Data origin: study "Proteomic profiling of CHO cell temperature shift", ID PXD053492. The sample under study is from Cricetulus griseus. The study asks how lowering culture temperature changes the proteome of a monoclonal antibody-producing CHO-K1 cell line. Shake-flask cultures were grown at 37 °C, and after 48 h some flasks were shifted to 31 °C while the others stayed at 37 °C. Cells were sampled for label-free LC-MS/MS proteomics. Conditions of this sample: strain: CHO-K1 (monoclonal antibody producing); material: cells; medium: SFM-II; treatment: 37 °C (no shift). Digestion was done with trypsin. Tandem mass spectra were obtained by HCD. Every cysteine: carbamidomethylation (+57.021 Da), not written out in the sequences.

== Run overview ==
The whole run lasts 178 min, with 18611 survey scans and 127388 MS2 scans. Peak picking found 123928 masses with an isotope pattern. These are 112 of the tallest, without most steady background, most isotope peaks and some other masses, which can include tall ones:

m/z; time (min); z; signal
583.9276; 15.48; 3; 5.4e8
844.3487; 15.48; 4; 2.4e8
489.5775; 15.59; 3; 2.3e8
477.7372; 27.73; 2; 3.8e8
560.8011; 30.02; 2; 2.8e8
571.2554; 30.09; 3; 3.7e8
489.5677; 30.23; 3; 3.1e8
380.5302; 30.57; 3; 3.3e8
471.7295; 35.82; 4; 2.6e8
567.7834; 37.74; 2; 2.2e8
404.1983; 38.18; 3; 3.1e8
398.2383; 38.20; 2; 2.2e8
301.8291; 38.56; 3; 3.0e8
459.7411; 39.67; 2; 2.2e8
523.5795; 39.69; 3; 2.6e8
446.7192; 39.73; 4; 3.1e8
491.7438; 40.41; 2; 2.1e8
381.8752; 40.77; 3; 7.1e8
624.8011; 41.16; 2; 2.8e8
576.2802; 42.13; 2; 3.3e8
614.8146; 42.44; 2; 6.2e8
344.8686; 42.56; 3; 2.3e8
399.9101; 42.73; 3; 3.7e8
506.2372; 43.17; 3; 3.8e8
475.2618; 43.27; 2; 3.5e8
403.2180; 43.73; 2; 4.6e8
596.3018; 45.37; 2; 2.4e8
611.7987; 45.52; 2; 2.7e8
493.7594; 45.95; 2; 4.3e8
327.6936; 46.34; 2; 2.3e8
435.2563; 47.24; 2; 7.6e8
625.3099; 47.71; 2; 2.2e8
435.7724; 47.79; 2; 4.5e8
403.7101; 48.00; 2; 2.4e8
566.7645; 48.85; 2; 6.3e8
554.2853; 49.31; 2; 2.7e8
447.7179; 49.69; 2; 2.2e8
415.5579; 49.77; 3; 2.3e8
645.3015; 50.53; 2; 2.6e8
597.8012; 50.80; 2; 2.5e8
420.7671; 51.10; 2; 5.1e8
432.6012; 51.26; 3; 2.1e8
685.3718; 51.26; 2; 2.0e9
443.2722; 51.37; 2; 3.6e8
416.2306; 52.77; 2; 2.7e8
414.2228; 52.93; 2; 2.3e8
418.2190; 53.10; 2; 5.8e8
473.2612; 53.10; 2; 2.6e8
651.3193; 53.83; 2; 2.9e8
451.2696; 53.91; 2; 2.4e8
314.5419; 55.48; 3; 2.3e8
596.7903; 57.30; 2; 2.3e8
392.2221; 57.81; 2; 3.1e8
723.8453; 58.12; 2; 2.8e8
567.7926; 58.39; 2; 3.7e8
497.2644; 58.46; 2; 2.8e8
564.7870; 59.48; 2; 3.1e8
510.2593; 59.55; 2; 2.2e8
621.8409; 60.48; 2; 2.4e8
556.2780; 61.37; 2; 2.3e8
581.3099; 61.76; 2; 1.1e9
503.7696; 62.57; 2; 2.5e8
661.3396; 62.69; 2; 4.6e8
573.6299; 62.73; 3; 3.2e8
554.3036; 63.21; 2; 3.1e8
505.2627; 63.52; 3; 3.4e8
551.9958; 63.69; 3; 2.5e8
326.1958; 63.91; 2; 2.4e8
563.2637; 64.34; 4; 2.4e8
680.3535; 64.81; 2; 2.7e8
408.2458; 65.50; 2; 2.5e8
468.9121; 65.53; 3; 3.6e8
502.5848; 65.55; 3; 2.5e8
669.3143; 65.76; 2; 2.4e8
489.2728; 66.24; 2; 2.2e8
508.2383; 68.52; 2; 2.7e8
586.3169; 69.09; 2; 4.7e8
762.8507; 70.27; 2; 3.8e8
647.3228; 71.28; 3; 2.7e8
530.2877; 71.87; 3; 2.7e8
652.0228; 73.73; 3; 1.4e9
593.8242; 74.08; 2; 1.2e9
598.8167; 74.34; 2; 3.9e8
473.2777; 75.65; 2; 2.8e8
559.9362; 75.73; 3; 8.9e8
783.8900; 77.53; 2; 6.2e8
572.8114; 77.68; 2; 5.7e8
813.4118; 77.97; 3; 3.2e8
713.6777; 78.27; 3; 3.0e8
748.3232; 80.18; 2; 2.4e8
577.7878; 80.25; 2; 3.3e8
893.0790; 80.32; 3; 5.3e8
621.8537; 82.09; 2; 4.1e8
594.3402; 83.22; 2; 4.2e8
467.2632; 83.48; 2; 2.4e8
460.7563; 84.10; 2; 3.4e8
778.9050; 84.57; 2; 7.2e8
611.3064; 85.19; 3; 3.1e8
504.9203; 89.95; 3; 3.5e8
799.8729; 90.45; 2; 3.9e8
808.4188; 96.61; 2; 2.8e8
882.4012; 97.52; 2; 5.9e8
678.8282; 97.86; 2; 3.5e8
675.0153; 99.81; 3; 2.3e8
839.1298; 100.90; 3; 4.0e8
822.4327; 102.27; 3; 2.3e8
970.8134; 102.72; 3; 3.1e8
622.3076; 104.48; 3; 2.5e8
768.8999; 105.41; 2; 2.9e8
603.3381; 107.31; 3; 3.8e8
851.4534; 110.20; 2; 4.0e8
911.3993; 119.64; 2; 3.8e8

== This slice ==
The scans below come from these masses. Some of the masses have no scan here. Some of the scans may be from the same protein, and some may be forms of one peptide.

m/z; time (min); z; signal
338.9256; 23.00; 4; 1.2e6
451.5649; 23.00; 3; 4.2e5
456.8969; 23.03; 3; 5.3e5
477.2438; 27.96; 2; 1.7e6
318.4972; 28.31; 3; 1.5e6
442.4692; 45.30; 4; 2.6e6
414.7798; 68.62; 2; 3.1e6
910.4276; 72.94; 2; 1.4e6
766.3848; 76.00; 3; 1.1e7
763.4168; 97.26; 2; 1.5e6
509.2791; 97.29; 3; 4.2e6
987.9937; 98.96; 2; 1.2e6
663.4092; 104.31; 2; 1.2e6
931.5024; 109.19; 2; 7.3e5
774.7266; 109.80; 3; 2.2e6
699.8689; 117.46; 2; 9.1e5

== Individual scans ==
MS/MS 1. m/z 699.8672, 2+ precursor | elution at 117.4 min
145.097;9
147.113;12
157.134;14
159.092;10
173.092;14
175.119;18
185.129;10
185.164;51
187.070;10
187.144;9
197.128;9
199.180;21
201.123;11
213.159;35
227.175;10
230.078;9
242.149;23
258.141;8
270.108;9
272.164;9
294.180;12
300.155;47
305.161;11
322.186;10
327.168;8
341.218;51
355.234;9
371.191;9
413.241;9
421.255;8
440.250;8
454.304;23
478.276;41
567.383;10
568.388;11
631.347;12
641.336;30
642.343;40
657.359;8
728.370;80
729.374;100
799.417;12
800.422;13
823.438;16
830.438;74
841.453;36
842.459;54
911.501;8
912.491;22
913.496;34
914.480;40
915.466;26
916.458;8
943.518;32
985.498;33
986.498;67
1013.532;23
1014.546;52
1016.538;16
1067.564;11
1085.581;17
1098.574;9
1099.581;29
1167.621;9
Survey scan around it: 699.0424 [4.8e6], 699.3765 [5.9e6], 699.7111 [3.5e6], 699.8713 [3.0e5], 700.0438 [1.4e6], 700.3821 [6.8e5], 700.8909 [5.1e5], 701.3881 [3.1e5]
ID: ADIIADAAYSIFK via the M+1 peak
Probability correct: 70%
Could also be: none found
Peak annotations: 147.113 -> y1, 294.180 -> y2, 657.359 -> y5, 985.498 -> y9, 1098.574 -> y10, 187.070 -> b2, 300.155 -> b3, 413.241 -> b4, 272.164 -> a3, 986.498 -> y9 M+1, 1099.581 -> y10 M+1

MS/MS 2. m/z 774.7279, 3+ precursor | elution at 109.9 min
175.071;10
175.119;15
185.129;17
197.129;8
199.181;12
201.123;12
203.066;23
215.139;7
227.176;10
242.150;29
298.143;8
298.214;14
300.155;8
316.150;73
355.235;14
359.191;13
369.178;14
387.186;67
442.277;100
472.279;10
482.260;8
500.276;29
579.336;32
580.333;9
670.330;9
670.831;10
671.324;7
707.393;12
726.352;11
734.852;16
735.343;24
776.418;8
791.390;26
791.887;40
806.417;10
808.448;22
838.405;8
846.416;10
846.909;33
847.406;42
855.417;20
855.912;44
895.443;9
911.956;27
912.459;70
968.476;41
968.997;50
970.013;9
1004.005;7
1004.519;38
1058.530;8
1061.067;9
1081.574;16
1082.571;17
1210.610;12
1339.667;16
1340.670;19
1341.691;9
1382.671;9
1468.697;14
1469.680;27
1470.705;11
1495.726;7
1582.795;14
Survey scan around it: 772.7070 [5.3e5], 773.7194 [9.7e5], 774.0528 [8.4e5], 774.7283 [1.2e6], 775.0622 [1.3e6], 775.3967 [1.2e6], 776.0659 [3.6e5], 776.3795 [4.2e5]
ID: SDLALLQLEEELCTQHPGLR
Probability correct: 99%
Could also be: none found
Peak annotations: 175.119 -> y1, 442.277 -> y4, 579.336 -> y5, 707.393 -> y6, 808.448 -> y7, 968.476 -> y8, 1081.574 -> y9, 1210.610 -> y10, 1339.667 -> y11, 670.330 -> y11 2+, 1468.697 -> y12, 734.852 -> y12 2+, 791.390 -> y13 2+, 855.417 -> y14 2+, 911.956 -> y15 2+, 1004.005 -> y17 2+, 203.066 -> b2, 316.150 -> b3, 387.186 -> b4, 500.276 -> b5, 846.416 -> y14-H2O 2+, 846.909 -> y14-NH3 2+, 298.143 -> b3-H2O, 369.178 -> b4-H2O, 482.260 -> b5-H2O, 175.071 -> a2, 359.191 -> a4, 472.279 -> a5, 185.129 -> LA internal, 199.181 -> LL-CO internal, 227.176 -> LL internal, 242.150 -> LQ internal, 298.214 -> LAL internal, 300.155 -> DLA internal, 355.235 -> LLQ internal, 670.831 -> y11 2+ M+1, 791.887 -> y13 2+ M+1, 847.406 -> y14-NH3 2+ M+1, 1082.571 -> y9 M+1, 1340.670 -> y11 M+1

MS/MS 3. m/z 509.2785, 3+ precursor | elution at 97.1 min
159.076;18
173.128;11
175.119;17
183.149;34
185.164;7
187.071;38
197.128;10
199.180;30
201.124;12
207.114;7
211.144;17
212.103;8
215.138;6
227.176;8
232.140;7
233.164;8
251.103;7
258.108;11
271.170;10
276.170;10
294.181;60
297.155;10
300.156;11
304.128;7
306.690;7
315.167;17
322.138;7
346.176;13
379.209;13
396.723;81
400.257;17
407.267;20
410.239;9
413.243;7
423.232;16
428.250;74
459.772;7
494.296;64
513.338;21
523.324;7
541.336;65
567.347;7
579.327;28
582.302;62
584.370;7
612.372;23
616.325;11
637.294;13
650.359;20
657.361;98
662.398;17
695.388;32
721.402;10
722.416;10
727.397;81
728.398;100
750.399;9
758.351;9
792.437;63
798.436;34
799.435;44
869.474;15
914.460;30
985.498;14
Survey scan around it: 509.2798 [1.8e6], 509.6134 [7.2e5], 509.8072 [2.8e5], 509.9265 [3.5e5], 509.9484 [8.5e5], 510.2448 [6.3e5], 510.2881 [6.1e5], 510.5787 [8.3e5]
ID: KADIIADAAYSIFK
Probability correct: 99%
Could also be: none found
Peak annotations: 294.181 -> y2, 407.267 -> y3, 494.296 -> y4, 657.361 -> y5, 728.398 -> y6, 799.435 -> y7, 914.460 -> y8, 985.498 -> y9, 315.167 -> b3, 428.250 -> b4, 541.336 -> b5, 271.170 -> b5 2+, 612.372 -> b6, 306.690 -> b6 2+, 727.397 -> b7, 798.436 -> b8, 869.474 -> b9, 276.170 -> y2-H2O, 297.155 -> b3-H2O, 410.239 -> b4-H2O, 523.324 -> b5-H2O, 400.257 -> a4, 513.338 -> a5, 159.076 -> AD-CO internal, 173.128 -> SI-CO internal, 187.071 -> AD internal, 199.180 -> II-CO internal, 201.124 -> SI internal, 227.176 -> II internal, 251.103 -> YS internal, 258.108 -> ADA internal, 300.156 -> ADI internal, 304.128 -> AYS-H2O internal, 322.138 -> AYS internal

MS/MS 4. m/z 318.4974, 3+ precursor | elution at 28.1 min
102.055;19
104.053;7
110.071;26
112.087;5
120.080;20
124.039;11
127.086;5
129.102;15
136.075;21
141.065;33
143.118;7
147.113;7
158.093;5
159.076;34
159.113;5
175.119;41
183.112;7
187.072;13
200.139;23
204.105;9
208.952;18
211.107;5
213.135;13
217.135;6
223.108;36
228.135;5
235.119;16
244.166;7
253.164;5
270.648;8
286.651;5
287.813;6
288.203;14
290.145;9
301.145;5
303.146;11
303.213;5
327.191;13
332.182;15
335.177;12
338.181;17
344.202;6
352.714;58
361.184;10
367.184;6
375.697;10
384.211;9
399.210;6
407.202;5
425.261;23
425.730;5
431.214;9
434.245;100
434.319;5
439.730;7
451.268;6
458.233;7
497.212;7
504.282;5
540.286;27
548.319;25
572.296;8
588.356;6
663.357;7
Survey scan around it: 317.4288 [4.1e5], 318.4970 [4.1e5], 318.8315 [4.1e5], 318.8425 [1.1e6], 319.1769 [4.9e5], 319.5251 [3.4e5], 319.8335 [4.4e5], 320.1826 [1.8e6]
ID: GENLDHLR
Probability correct: 99%
Could also be: none found
Peak annotations: 175.119 -> y1, 288.203 -> y2, 425.261 -> y3, 213.135 -> y3 2+, 540.286 -> y4, 270.648 -> y4 2+, 327.191 -> y5 2+, 384.211 -> y6 2+, 187.072 -> b2, 158.093 -> y1-NH3, 375.697 -> y6-NH3 2+, 439.730 -> y7-H2O 2+, 159.076 -> a2, 102.055 -> imm. E, 110.071 -> imm. H, 112.087 -> imm. R-NH3

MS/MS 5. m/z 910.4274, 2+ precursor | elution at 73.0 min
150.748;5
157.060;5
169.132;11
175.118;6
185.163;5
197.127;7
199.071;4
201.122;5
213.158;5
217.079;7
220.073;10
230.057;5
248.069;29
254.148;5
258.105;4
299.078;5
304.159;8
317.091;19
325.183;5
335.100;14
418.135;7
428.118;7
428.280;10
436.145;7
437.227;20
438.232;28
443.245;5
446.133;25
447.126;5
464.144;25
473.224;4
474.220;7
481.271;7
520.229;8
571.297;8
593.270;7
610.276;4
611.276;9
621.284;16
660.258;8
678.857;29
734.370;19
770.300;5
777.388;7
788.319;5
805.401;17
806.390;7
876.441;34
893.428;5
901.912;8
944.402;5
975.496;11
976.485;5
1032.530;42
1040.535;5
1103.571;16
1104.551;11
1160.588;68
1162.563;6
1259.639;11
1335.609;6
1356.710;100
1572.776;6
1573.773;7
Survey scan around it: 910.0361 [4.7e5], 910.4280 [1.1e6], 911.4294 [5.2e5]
ID: CSSEPVGAGVAALTSEER
Probability correct: 99%
Could also be: none found
Peak annotations: 175.118 -> y1, 304.159 -> y2, 520.229 -> y4, 621.284 -> y5, 734.370 -> y6, 805.401 -> y7, 876.441 -> y8, 975.496 -> y9, 1032.530 -> y10, 1103.571 -> y11, 1160.588 -> y12, 1259.639 -> y13, 1356.710 -> y14, 678.857 -> y14 2+, 1572.776 -> y16, 248.069 -> b2, 335.100 -> b3, 464.144 -> b4, 660.258 -> b6, 788.319 -> b8, 944.402 -> b10, 230.057 -> b2-H2O, 317.091 -> b3-H2O, 446.133 -> b4-H2O, 770.300 -> b8-H2O, 220.073 -> a2, 436.145 -> a4, 901.912 -> parent-NH3 2+, 169.132 -> PV-CO internal, 197.127 -> PV internal, 199.071 -> SE-H2O internal, 217.079 -> SE internal, 254.148 -> PVG internal, 325.183 -> PVGA internal, 1573.773 -> y16 M+1

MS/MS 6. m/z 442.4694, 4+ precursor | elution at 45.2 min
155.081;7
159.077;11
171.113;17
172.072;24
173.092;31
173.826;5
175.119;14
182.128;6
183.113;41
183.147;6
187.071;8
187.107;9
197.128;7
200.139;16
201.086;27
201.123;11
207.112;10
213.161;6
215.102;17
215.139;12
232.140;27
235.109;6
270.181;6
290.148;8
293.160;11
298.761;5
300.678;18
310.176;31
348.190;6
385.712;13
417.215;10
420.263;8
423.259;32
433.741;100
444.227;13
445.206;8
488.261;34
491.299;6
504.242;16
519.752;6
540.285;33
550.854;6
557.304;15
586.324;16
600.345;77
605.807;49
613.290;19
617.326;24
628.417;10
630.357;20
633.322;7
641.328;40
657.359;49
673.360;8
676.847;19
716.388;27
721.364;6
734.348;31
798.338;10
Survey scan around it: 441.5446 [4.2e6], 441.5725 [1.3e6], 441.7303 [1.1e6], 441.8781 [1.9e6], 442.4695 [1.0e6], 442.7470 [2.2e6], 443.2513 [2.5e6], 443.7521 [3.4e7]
ID: AEVDAAMAARPHSIDGR
Probability correct: 99%
Could also be: none found
Peak annotations: 175.119 -> y1, 232.140 -> y2, 540.285 -> y10 2+, 605.807 -> y11 2+, 641.328 -> y12 2+, 676.847 -> y13 2+, 734.348 -> y14 2+, 201.086 -> b2, 173.092 -> a2

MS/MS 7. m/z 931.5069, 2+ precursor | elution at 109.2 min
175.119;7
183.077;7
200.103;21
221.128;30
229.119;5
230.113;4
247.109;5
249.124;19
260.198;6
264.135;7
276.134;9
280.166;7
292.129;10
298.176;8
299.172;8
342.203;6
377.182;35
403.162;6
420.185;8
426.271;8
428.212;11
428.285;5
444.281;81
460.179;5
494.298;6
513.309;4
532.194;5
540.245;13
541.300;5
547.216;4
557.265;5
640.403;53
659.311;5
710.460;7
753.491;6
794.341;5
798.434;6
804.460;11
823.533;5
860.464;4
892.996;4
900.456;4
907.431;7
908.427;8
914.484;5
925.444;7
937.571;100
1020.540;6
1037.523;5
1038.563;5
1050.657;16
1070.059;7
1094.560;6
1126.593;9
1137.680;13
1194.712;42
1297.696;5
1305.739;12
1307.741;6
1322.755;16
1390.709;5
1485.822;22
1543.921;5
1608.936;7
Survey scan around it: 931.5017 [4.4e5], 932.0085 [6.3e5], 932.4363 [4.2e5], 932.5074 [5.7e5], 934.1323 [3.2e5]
ID: TFQYQGSLPSLPVPSLK
Probability correct: 99%
Could also be: none found
Peak annotations: 260.198 -> y2, 444.281 -> y4, 640.403 -> y6, 753.491 -> y7, 937.571 -> y9, 1050.657 -> y10, 1137.680 -> y11, 1194.712 -> y12, 1322.755 -> y13, 1485.822 -> y14, 249.124 -> b2, 377.182 -> b3, 540.245 -> b4, 925.444 -> b8, 426.271 -> y4-H2O, 1305.739 -> y13-NH3, 798.434 -> y15-H2O 2+, 794.341 -> b7-H2O, 907.431 -> b8-H2O, 908.427 -> b8-NH3, 221.128 -> a2, 264.135 -> QY-CO internal, 276.134 -> FQ internal, 280.166 -> SLP-H2O internal, 292.129 -> QY internal, 298.176 -> SLP internal, 420.185 -> QYQ internal, 494.298 -> PSLPV internal
Probable second peptide in the scan: AQVEIITDGEEPAEM[+15.9949]IQVLGPKPALK (3+), giving 200.103 -> b2, 299.172 -> b3, 428.212 -> b4, 428.285 -> y4, 541.300 -> b5, 710.460 -> y7

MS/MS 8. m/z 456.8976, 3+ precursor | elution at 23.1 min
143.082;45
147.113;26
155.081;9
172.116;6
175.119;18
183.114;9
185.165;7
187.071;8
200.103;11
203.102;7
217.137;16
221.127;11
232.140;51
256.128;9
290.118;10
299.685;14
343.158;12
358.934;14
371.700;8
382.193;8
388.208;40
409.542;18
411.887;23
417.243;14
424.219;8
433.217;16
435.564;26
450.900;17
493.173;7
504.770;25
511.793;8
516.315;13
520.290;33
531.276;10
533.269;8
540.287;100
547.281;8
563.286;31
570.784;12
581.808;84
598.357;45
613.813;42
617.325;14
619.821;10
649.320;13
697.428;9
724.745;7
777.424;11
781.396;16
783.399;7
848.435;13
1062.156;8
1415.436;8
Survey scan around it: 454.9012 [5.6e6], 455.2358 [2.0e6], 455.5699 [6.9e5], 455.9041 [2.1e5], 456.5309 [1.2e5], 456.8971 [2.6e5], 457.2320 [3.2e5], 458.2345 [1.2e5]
Relative to scan 6, this peptide measures about 398.18 Da lighter. Recurring here: that scan's y1, y2 and y10 2+.
ID: AAM[+15.9949]AARPHSIDGR
Probability correct: 99%
Could also be: none found
Peak annotations: 175.119 -> y1, 232.140 -> y2, 547.281 -> y5, 781.396 -> y7, 504.770 -> y9 2+, 540.287 -> y10 2+, 613.813 -> y11 2+, 409.542 -> y11 3+, 649.320 -> y12 2+, 433.217 -> y12 3+, 143.082 -> b2, 290.118 -> b3, 382.193 -> y7-H2O 2+, 531.276 -> y10-H2O 2+, 581.808 -> y11-CH4SO 2+, 617.325 -> y12-CH4SO 2+, 435.564 -> parent-CH4SO 3+, 450.900 -> parent-H2O 3+

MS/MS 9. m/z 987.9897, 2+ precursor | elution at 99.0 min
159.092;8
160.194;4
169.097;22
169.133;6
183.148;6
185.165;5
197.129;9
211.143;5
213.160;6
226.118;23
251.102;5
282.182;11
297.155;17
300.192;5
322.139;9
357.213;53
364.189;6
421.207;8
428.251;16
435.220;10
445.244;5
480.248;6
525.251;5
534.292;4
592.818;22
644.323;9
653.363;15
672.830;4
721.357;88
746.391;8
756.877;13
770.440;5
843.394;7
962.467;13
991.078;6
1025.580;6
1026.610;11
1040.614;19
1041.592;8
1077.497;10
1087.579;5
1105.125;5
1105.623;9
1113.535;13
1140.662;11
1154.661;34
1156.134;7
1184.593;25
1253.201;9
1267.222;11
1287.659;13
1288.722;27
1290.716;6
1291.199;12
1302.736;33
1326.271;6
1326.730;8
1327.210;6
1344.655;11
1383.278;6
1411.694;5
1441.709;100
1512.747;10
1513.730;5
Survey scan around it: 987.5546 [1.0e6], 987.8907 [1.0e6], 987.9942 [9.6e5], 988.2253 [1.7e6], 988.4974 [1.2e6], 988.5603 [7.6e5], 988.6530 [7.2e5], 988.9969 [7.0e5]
ID: VLSYAPGPLDTDMQQLAR
Probability correct: 90%
Could also be: none found
Peak annotations: 746.391 -> y6, 962.467 -> y8, 1077.497 -> y9, 644.323 -> y11 2+, 1344.655 -> y12, 672.830 -> y12 2+, 1441.709 -> y13, 721.357 -> y13 2+, 1512.747 -> y14, 756.877 -> y14 2+, 213.160 -> b2, 300.192 -> b3, 534.292 -> b5, 282.182 -> b3-H2O, 445.244 -> b4-H2O, 185.165 -> a2, 226.118 -> APG internal, 322.139 -> SYA internal, 364.189 -> LSY internal, 480.248 -> PGPLD internal

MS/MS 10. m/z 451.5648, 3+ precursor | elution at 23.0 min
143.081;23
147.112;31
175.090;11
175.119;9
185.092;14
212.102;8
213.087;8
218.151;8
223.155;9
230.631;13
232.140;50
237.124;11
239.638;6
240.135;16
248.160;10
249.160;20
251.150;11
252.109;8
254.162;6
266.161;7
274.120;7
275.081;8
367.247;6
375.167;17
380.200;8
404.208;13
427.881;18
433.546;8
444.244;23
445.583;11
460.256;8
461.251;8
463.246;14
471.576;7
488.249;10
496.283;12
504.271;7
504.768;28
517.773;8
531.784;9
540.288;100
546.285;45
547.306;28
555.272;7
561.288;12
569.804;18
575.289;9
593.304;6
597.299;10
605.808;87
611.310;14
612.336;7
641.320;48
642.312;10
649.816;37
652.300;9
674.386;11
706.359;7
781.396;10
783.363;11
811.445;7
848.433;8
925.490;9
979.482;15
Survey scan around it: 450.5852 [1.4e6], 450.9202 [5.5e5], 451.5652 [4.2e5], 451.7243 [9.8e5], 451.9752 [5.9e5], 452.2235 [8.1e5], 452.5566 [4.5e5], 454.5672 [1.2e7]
Against scan 8, this peptide measures about 16.00 Da lighter. The peaks in common include that scan's b2, y1, y2, y7, y9 2+ and y10 2+. Shifted by that mass, divided by the ion's charge: that scan's b3 to 274.120, y11 2+ to 605.808, y11 3+ to 404.208, y12 2+ to 641.320.
ID: AAMAARPHSIDGR
Probability correct: 99%
Could also be: none found
Peak annotations: 175.119 -> y1, 232.140 -> y2, 460.256 -> y4, 230.631 -> y4 2+, 781.396 -> y7, 504.768 -> y9 2+, 540.288 -> y10 2+, 605.808 -> y11 2+, 404.208 -> y11 3+, 641.320 -> y12 2+, 143.081 -> b2, 274.120 -> b3, 561.288 -> b11 2+, 531.784 -> y10-NH3 2+, 597.299 -> y11-NH3 2+, 555.272 -> b6-NH3, 254.162 -> RP internal

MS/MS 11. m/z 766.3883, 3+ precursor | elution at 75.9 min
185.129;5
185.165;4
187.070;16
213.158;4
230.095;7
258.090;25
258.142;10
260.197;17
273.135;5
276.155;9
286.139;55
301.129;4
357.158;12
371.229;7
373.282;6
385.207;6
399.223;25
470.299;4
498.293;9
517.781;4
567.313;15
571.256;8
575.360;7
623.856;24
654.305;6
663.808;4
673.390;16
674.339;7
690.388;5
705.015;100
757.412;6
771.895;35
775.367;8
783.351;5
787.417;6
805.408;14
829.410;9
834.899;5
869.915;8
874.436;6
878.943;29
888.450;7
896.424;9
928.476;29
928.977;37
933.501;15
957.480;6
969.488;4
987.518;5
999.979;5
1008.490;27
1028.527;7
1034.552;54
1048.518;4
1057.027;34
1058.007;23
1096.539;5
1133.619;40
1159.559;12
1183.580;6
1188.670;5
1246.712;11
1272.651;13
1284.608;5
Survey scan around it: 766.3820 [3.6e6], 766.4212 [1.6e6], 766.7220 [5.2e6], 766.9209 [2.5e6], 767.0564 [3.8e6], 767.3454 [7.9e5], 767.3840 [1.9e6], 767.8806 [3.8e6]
ID: ALPCVVDVRDEQQINNAVEK
Probability correct: 90%
Could also be: none found
Peak annotations: 276.155 -> y2, 674.339 -> y6, 771.895 -> y13 2+, 829.410 -> y14 2+, 878.943 -> y15 2+, 928.476 -> y16 2+, 1008.490 -> y17 2+, 1057.027 -> y18 2+, 705.015 -> y18 3+, 185.129 -> b2, 258.142 -> y2-H2O, 999.979 -> y17-NH3 2+, 357.158 -> PCV internal, 571.256 -> PCVVD internal, 928.977 -> y16 2+ M+1

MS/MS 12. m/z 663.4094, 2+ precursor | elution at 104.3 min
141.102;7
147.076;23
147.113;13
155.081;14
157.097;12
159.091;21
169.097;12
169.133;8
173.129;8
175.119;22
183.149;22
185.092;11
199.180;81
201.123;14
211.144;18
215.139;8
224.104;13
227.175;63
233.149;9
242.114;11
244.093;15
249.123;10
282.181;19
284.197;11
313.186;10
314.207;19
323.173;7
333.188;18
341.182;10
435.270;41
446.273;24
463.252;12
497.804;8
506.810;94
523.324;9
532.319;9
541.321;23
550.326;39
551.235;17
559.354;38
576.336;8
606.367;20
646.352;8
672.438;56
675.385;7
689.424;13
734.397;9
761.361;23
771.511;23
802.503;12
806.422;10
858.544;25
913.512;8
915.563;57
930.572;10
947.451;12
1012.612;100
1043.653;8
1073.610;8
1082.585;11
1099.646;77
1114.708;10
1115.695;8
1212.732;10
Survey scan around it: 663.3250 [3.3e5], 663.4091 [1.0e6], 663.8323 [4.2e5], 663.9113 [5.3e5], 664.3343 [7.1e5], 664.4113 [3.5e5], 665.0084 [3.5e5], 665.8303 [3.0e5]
ID: LLSPGSVLLLSAR
Probability correct: 99%
Could also be: none found
Peak annotations: 175.119 -> y1, 333.188 -> y3, 446.273 -> y4, 559.354 -> y5, 672.438 -> y6, 771.511 -> y7, 858.544 -> y8, 915.563 -> y9, 1012.612 -> y10, 506.810 -> y10 2+, 1099.646 -> y11, 550.326 -> y11 2+, 1212.732 -> y12, 227.175 -> b2, 314.207 -> b3, 497.804 -> y10-H2O 2+, 541.321 -> y11-H2O 2+, 199.180 -> a2, 155.081 -> PG internal, 157.097 -> SP-CO internal, 173.129 -> LS-CO internal, 185.092 -> SP internal, 201.123 -> LS internal, 224.104 -> SPG-H2O internal, 242.114 -> SPG internal, 341.182 -> PGSV internal
Probable second peptide in the scan: LPALQILLTNTK (2+), giving 147.113 -> y1, 211.144 -> b2, 282.181 -> b3, 463.252 -> y4, 523.324 -> b5, 576.336 -> y5, 802.503 -> y7

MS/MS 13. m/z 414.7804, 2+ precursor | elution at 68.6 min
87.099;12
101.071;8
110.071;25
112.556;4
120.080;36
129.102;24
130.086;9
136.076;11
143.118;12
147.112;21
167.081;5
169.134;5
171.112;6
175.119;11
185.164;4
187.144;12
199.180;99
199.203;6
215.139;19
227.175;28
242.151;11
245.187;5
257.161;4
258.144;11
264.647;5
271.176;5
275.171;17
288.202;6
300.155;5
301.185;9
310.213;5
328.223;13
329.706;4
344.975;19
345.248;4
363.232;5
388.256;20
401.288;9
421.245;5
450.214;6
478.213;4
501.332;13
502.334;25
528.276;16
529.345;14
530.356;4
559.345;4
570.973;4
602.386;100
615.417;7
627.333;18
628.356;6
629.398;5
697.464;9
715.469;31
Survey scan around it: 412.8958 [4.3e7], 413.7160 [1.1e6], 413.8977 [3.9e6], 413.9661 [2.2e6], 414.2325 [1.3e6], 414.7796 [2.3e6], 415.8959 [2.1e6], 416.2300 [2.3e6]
ID: LLTLLQK
Probability correct: 99%
Could also be: none found
Peak annotations: 147.112 -> y1, 275.171 -> y2, 388.256 -> y3, 501.332 -> y4, 602.386 -> y5, 715.469 -> y6, 227.175 -> b2, 328.223 -> b3, 129.102 -> y1-H2O, 130.086 -> y1-NH3, 257.161 -> y2-H2O, 258.144 -> y2-NH3, 697.464 -> y6-H2O, 310.213 -> b3-H2O, 199.180 -> a2, 187.144 -> LT-CO internal, 215.139 -> LT internal, 242.151 -> LQ internal, 101.071 -> imm. Q

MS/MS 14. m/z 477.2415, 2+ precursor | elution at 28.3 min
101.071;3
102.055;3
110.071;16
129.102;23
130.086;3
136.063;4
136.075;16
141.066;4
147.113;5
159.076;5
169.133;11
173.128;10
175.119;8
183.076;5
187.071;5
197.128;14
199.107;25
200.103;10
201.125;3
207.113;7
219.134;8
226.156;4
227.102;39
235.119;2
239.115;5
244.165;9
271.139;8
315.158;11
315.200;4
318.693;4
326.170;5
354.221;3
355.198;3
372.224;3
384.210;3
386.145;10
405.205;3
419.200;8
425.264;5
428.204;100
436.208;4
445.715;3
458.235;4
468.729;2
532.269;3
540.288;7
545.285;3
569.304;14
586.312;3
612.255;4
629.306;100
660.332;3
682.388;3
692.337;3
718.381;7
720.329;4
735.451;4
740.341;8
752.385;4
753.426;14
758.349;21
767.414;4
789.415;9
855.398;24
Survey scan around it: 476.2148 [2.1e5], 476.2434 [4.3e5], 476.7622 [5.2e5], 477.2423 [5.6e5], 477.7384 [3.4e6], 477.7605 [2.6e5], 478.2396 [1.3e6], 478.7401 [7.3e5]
The same neutral mass as scan 4, at another charge and at about the same time. The peaks in common include that scan's b2, y1, y3, y4 and y6 2+.
ID: GENLDHLR
Probability correct: 90%
Could also be: none found
Peak annotations: 175.119 -> y1, 425.264 -> y3, 540.288 -> y4, 767.414 -> y6, 384.210 -> y6 2+, 187.071 -> b2, 159.076 -> a2, 468.729 -> parent-NH3 2+, 102.055 -> imm. E, 110.071 -> imm. H
Probable second peptide in the scan: VPEPCQPK (2+), giving 147.113 -> y1, 197.128 -> b2, 244.165 -> y2, 326.170 -> b3, 372.224 -> y3, 629.306 -> y5, 758.349 -> y6, 855.398 -> y7

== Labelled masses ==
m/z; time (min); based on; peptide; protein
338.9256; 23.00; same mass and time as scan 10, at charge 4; AAMAARPHSIDGR; Hnrnpa2b1
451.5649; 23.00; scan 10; AAMAARPHSIDGR; Hnrnpa2b1
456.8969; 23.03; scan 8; AAM[+15.9949]AARPHSIDGR; Hnrnpa2b1
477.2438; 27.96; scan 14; GENLDHLR; Vamp8
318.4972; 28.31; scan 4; GENLDHLR; Vamp8
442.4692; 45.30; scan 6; AEVDAAMAARPHSIDGR; Hnrnpa2b1
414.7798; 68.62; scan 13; LLTLLQK; Spr
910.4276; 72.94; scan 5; CSSEPVGAGVAALTSEER; Peroxisomal carnitine O-octanoyltransferase (A0A061ILJ9)
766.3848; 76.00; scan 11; ALPCVVDVRDEQQINNAVEK; Hydroxysteroid dehydrogenase-like protein 2 (G3HPK0)
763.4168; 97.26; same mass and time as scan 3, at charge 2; KADIIADAAYSIFK; Hydroxysteroid dehydrogenase-like protein 2 (G3HPK0)
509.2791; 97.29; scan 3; KADIIADAAYSIFK; Hydroxysteroid dehydrogenase-like protein 2 (G3HPK0)
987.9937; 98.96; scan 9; VLSYAPGPLDTDMQQLAR; Spr
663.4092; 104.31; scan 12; LLSPGSVLLLSAR; Spr
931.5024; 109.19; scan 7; TFQYQGSLPSLPVPSLK; Peroxisomal carnitine O-octanoyltransferase (A0A061ILJ9)
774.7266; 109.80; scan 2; SDLALLQLEEELCTQHPGLR; Spr
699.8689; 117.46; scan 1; ADIIADAAYSIFK via the M+1 peak (uncertain); Hydroxysteroid dehydrogenase-like protein 2 (G3HPK0), if the peptide is right

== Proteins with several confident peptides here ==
- Scans 2, 9, 12 and 13: 4 peptides of Sepiapterin reductase (Spr, A0A8C2LYB3). These scans cover residues 31-63, 194-211 and 242-248 of its 265 residues.
- Scans 3 and 11: 2 peptides of Hydroxysteroid dehydrogenase-like protein 2 (I79_012714, G3HPK0). These scans cover residues 68-87 and 220-233 of its 515 residues. Scan 1 may belong here too.
- Scans 5 and 7: 2 peptides of Peroxisomal carnitine O-octanoyltransferase (H671_1g3423, A0A061ILJ9). These scans cover residues 143-159 and 358-375 of its 714 residues.
- Scans 6, 8 and 10: 2 peptides of Heterogeneous nuclear ribonucleoproteins A2/B1 (Hnrnpa2b1, A0A8C2MXI6). These scans cover residues 73-89 of its 353 residues.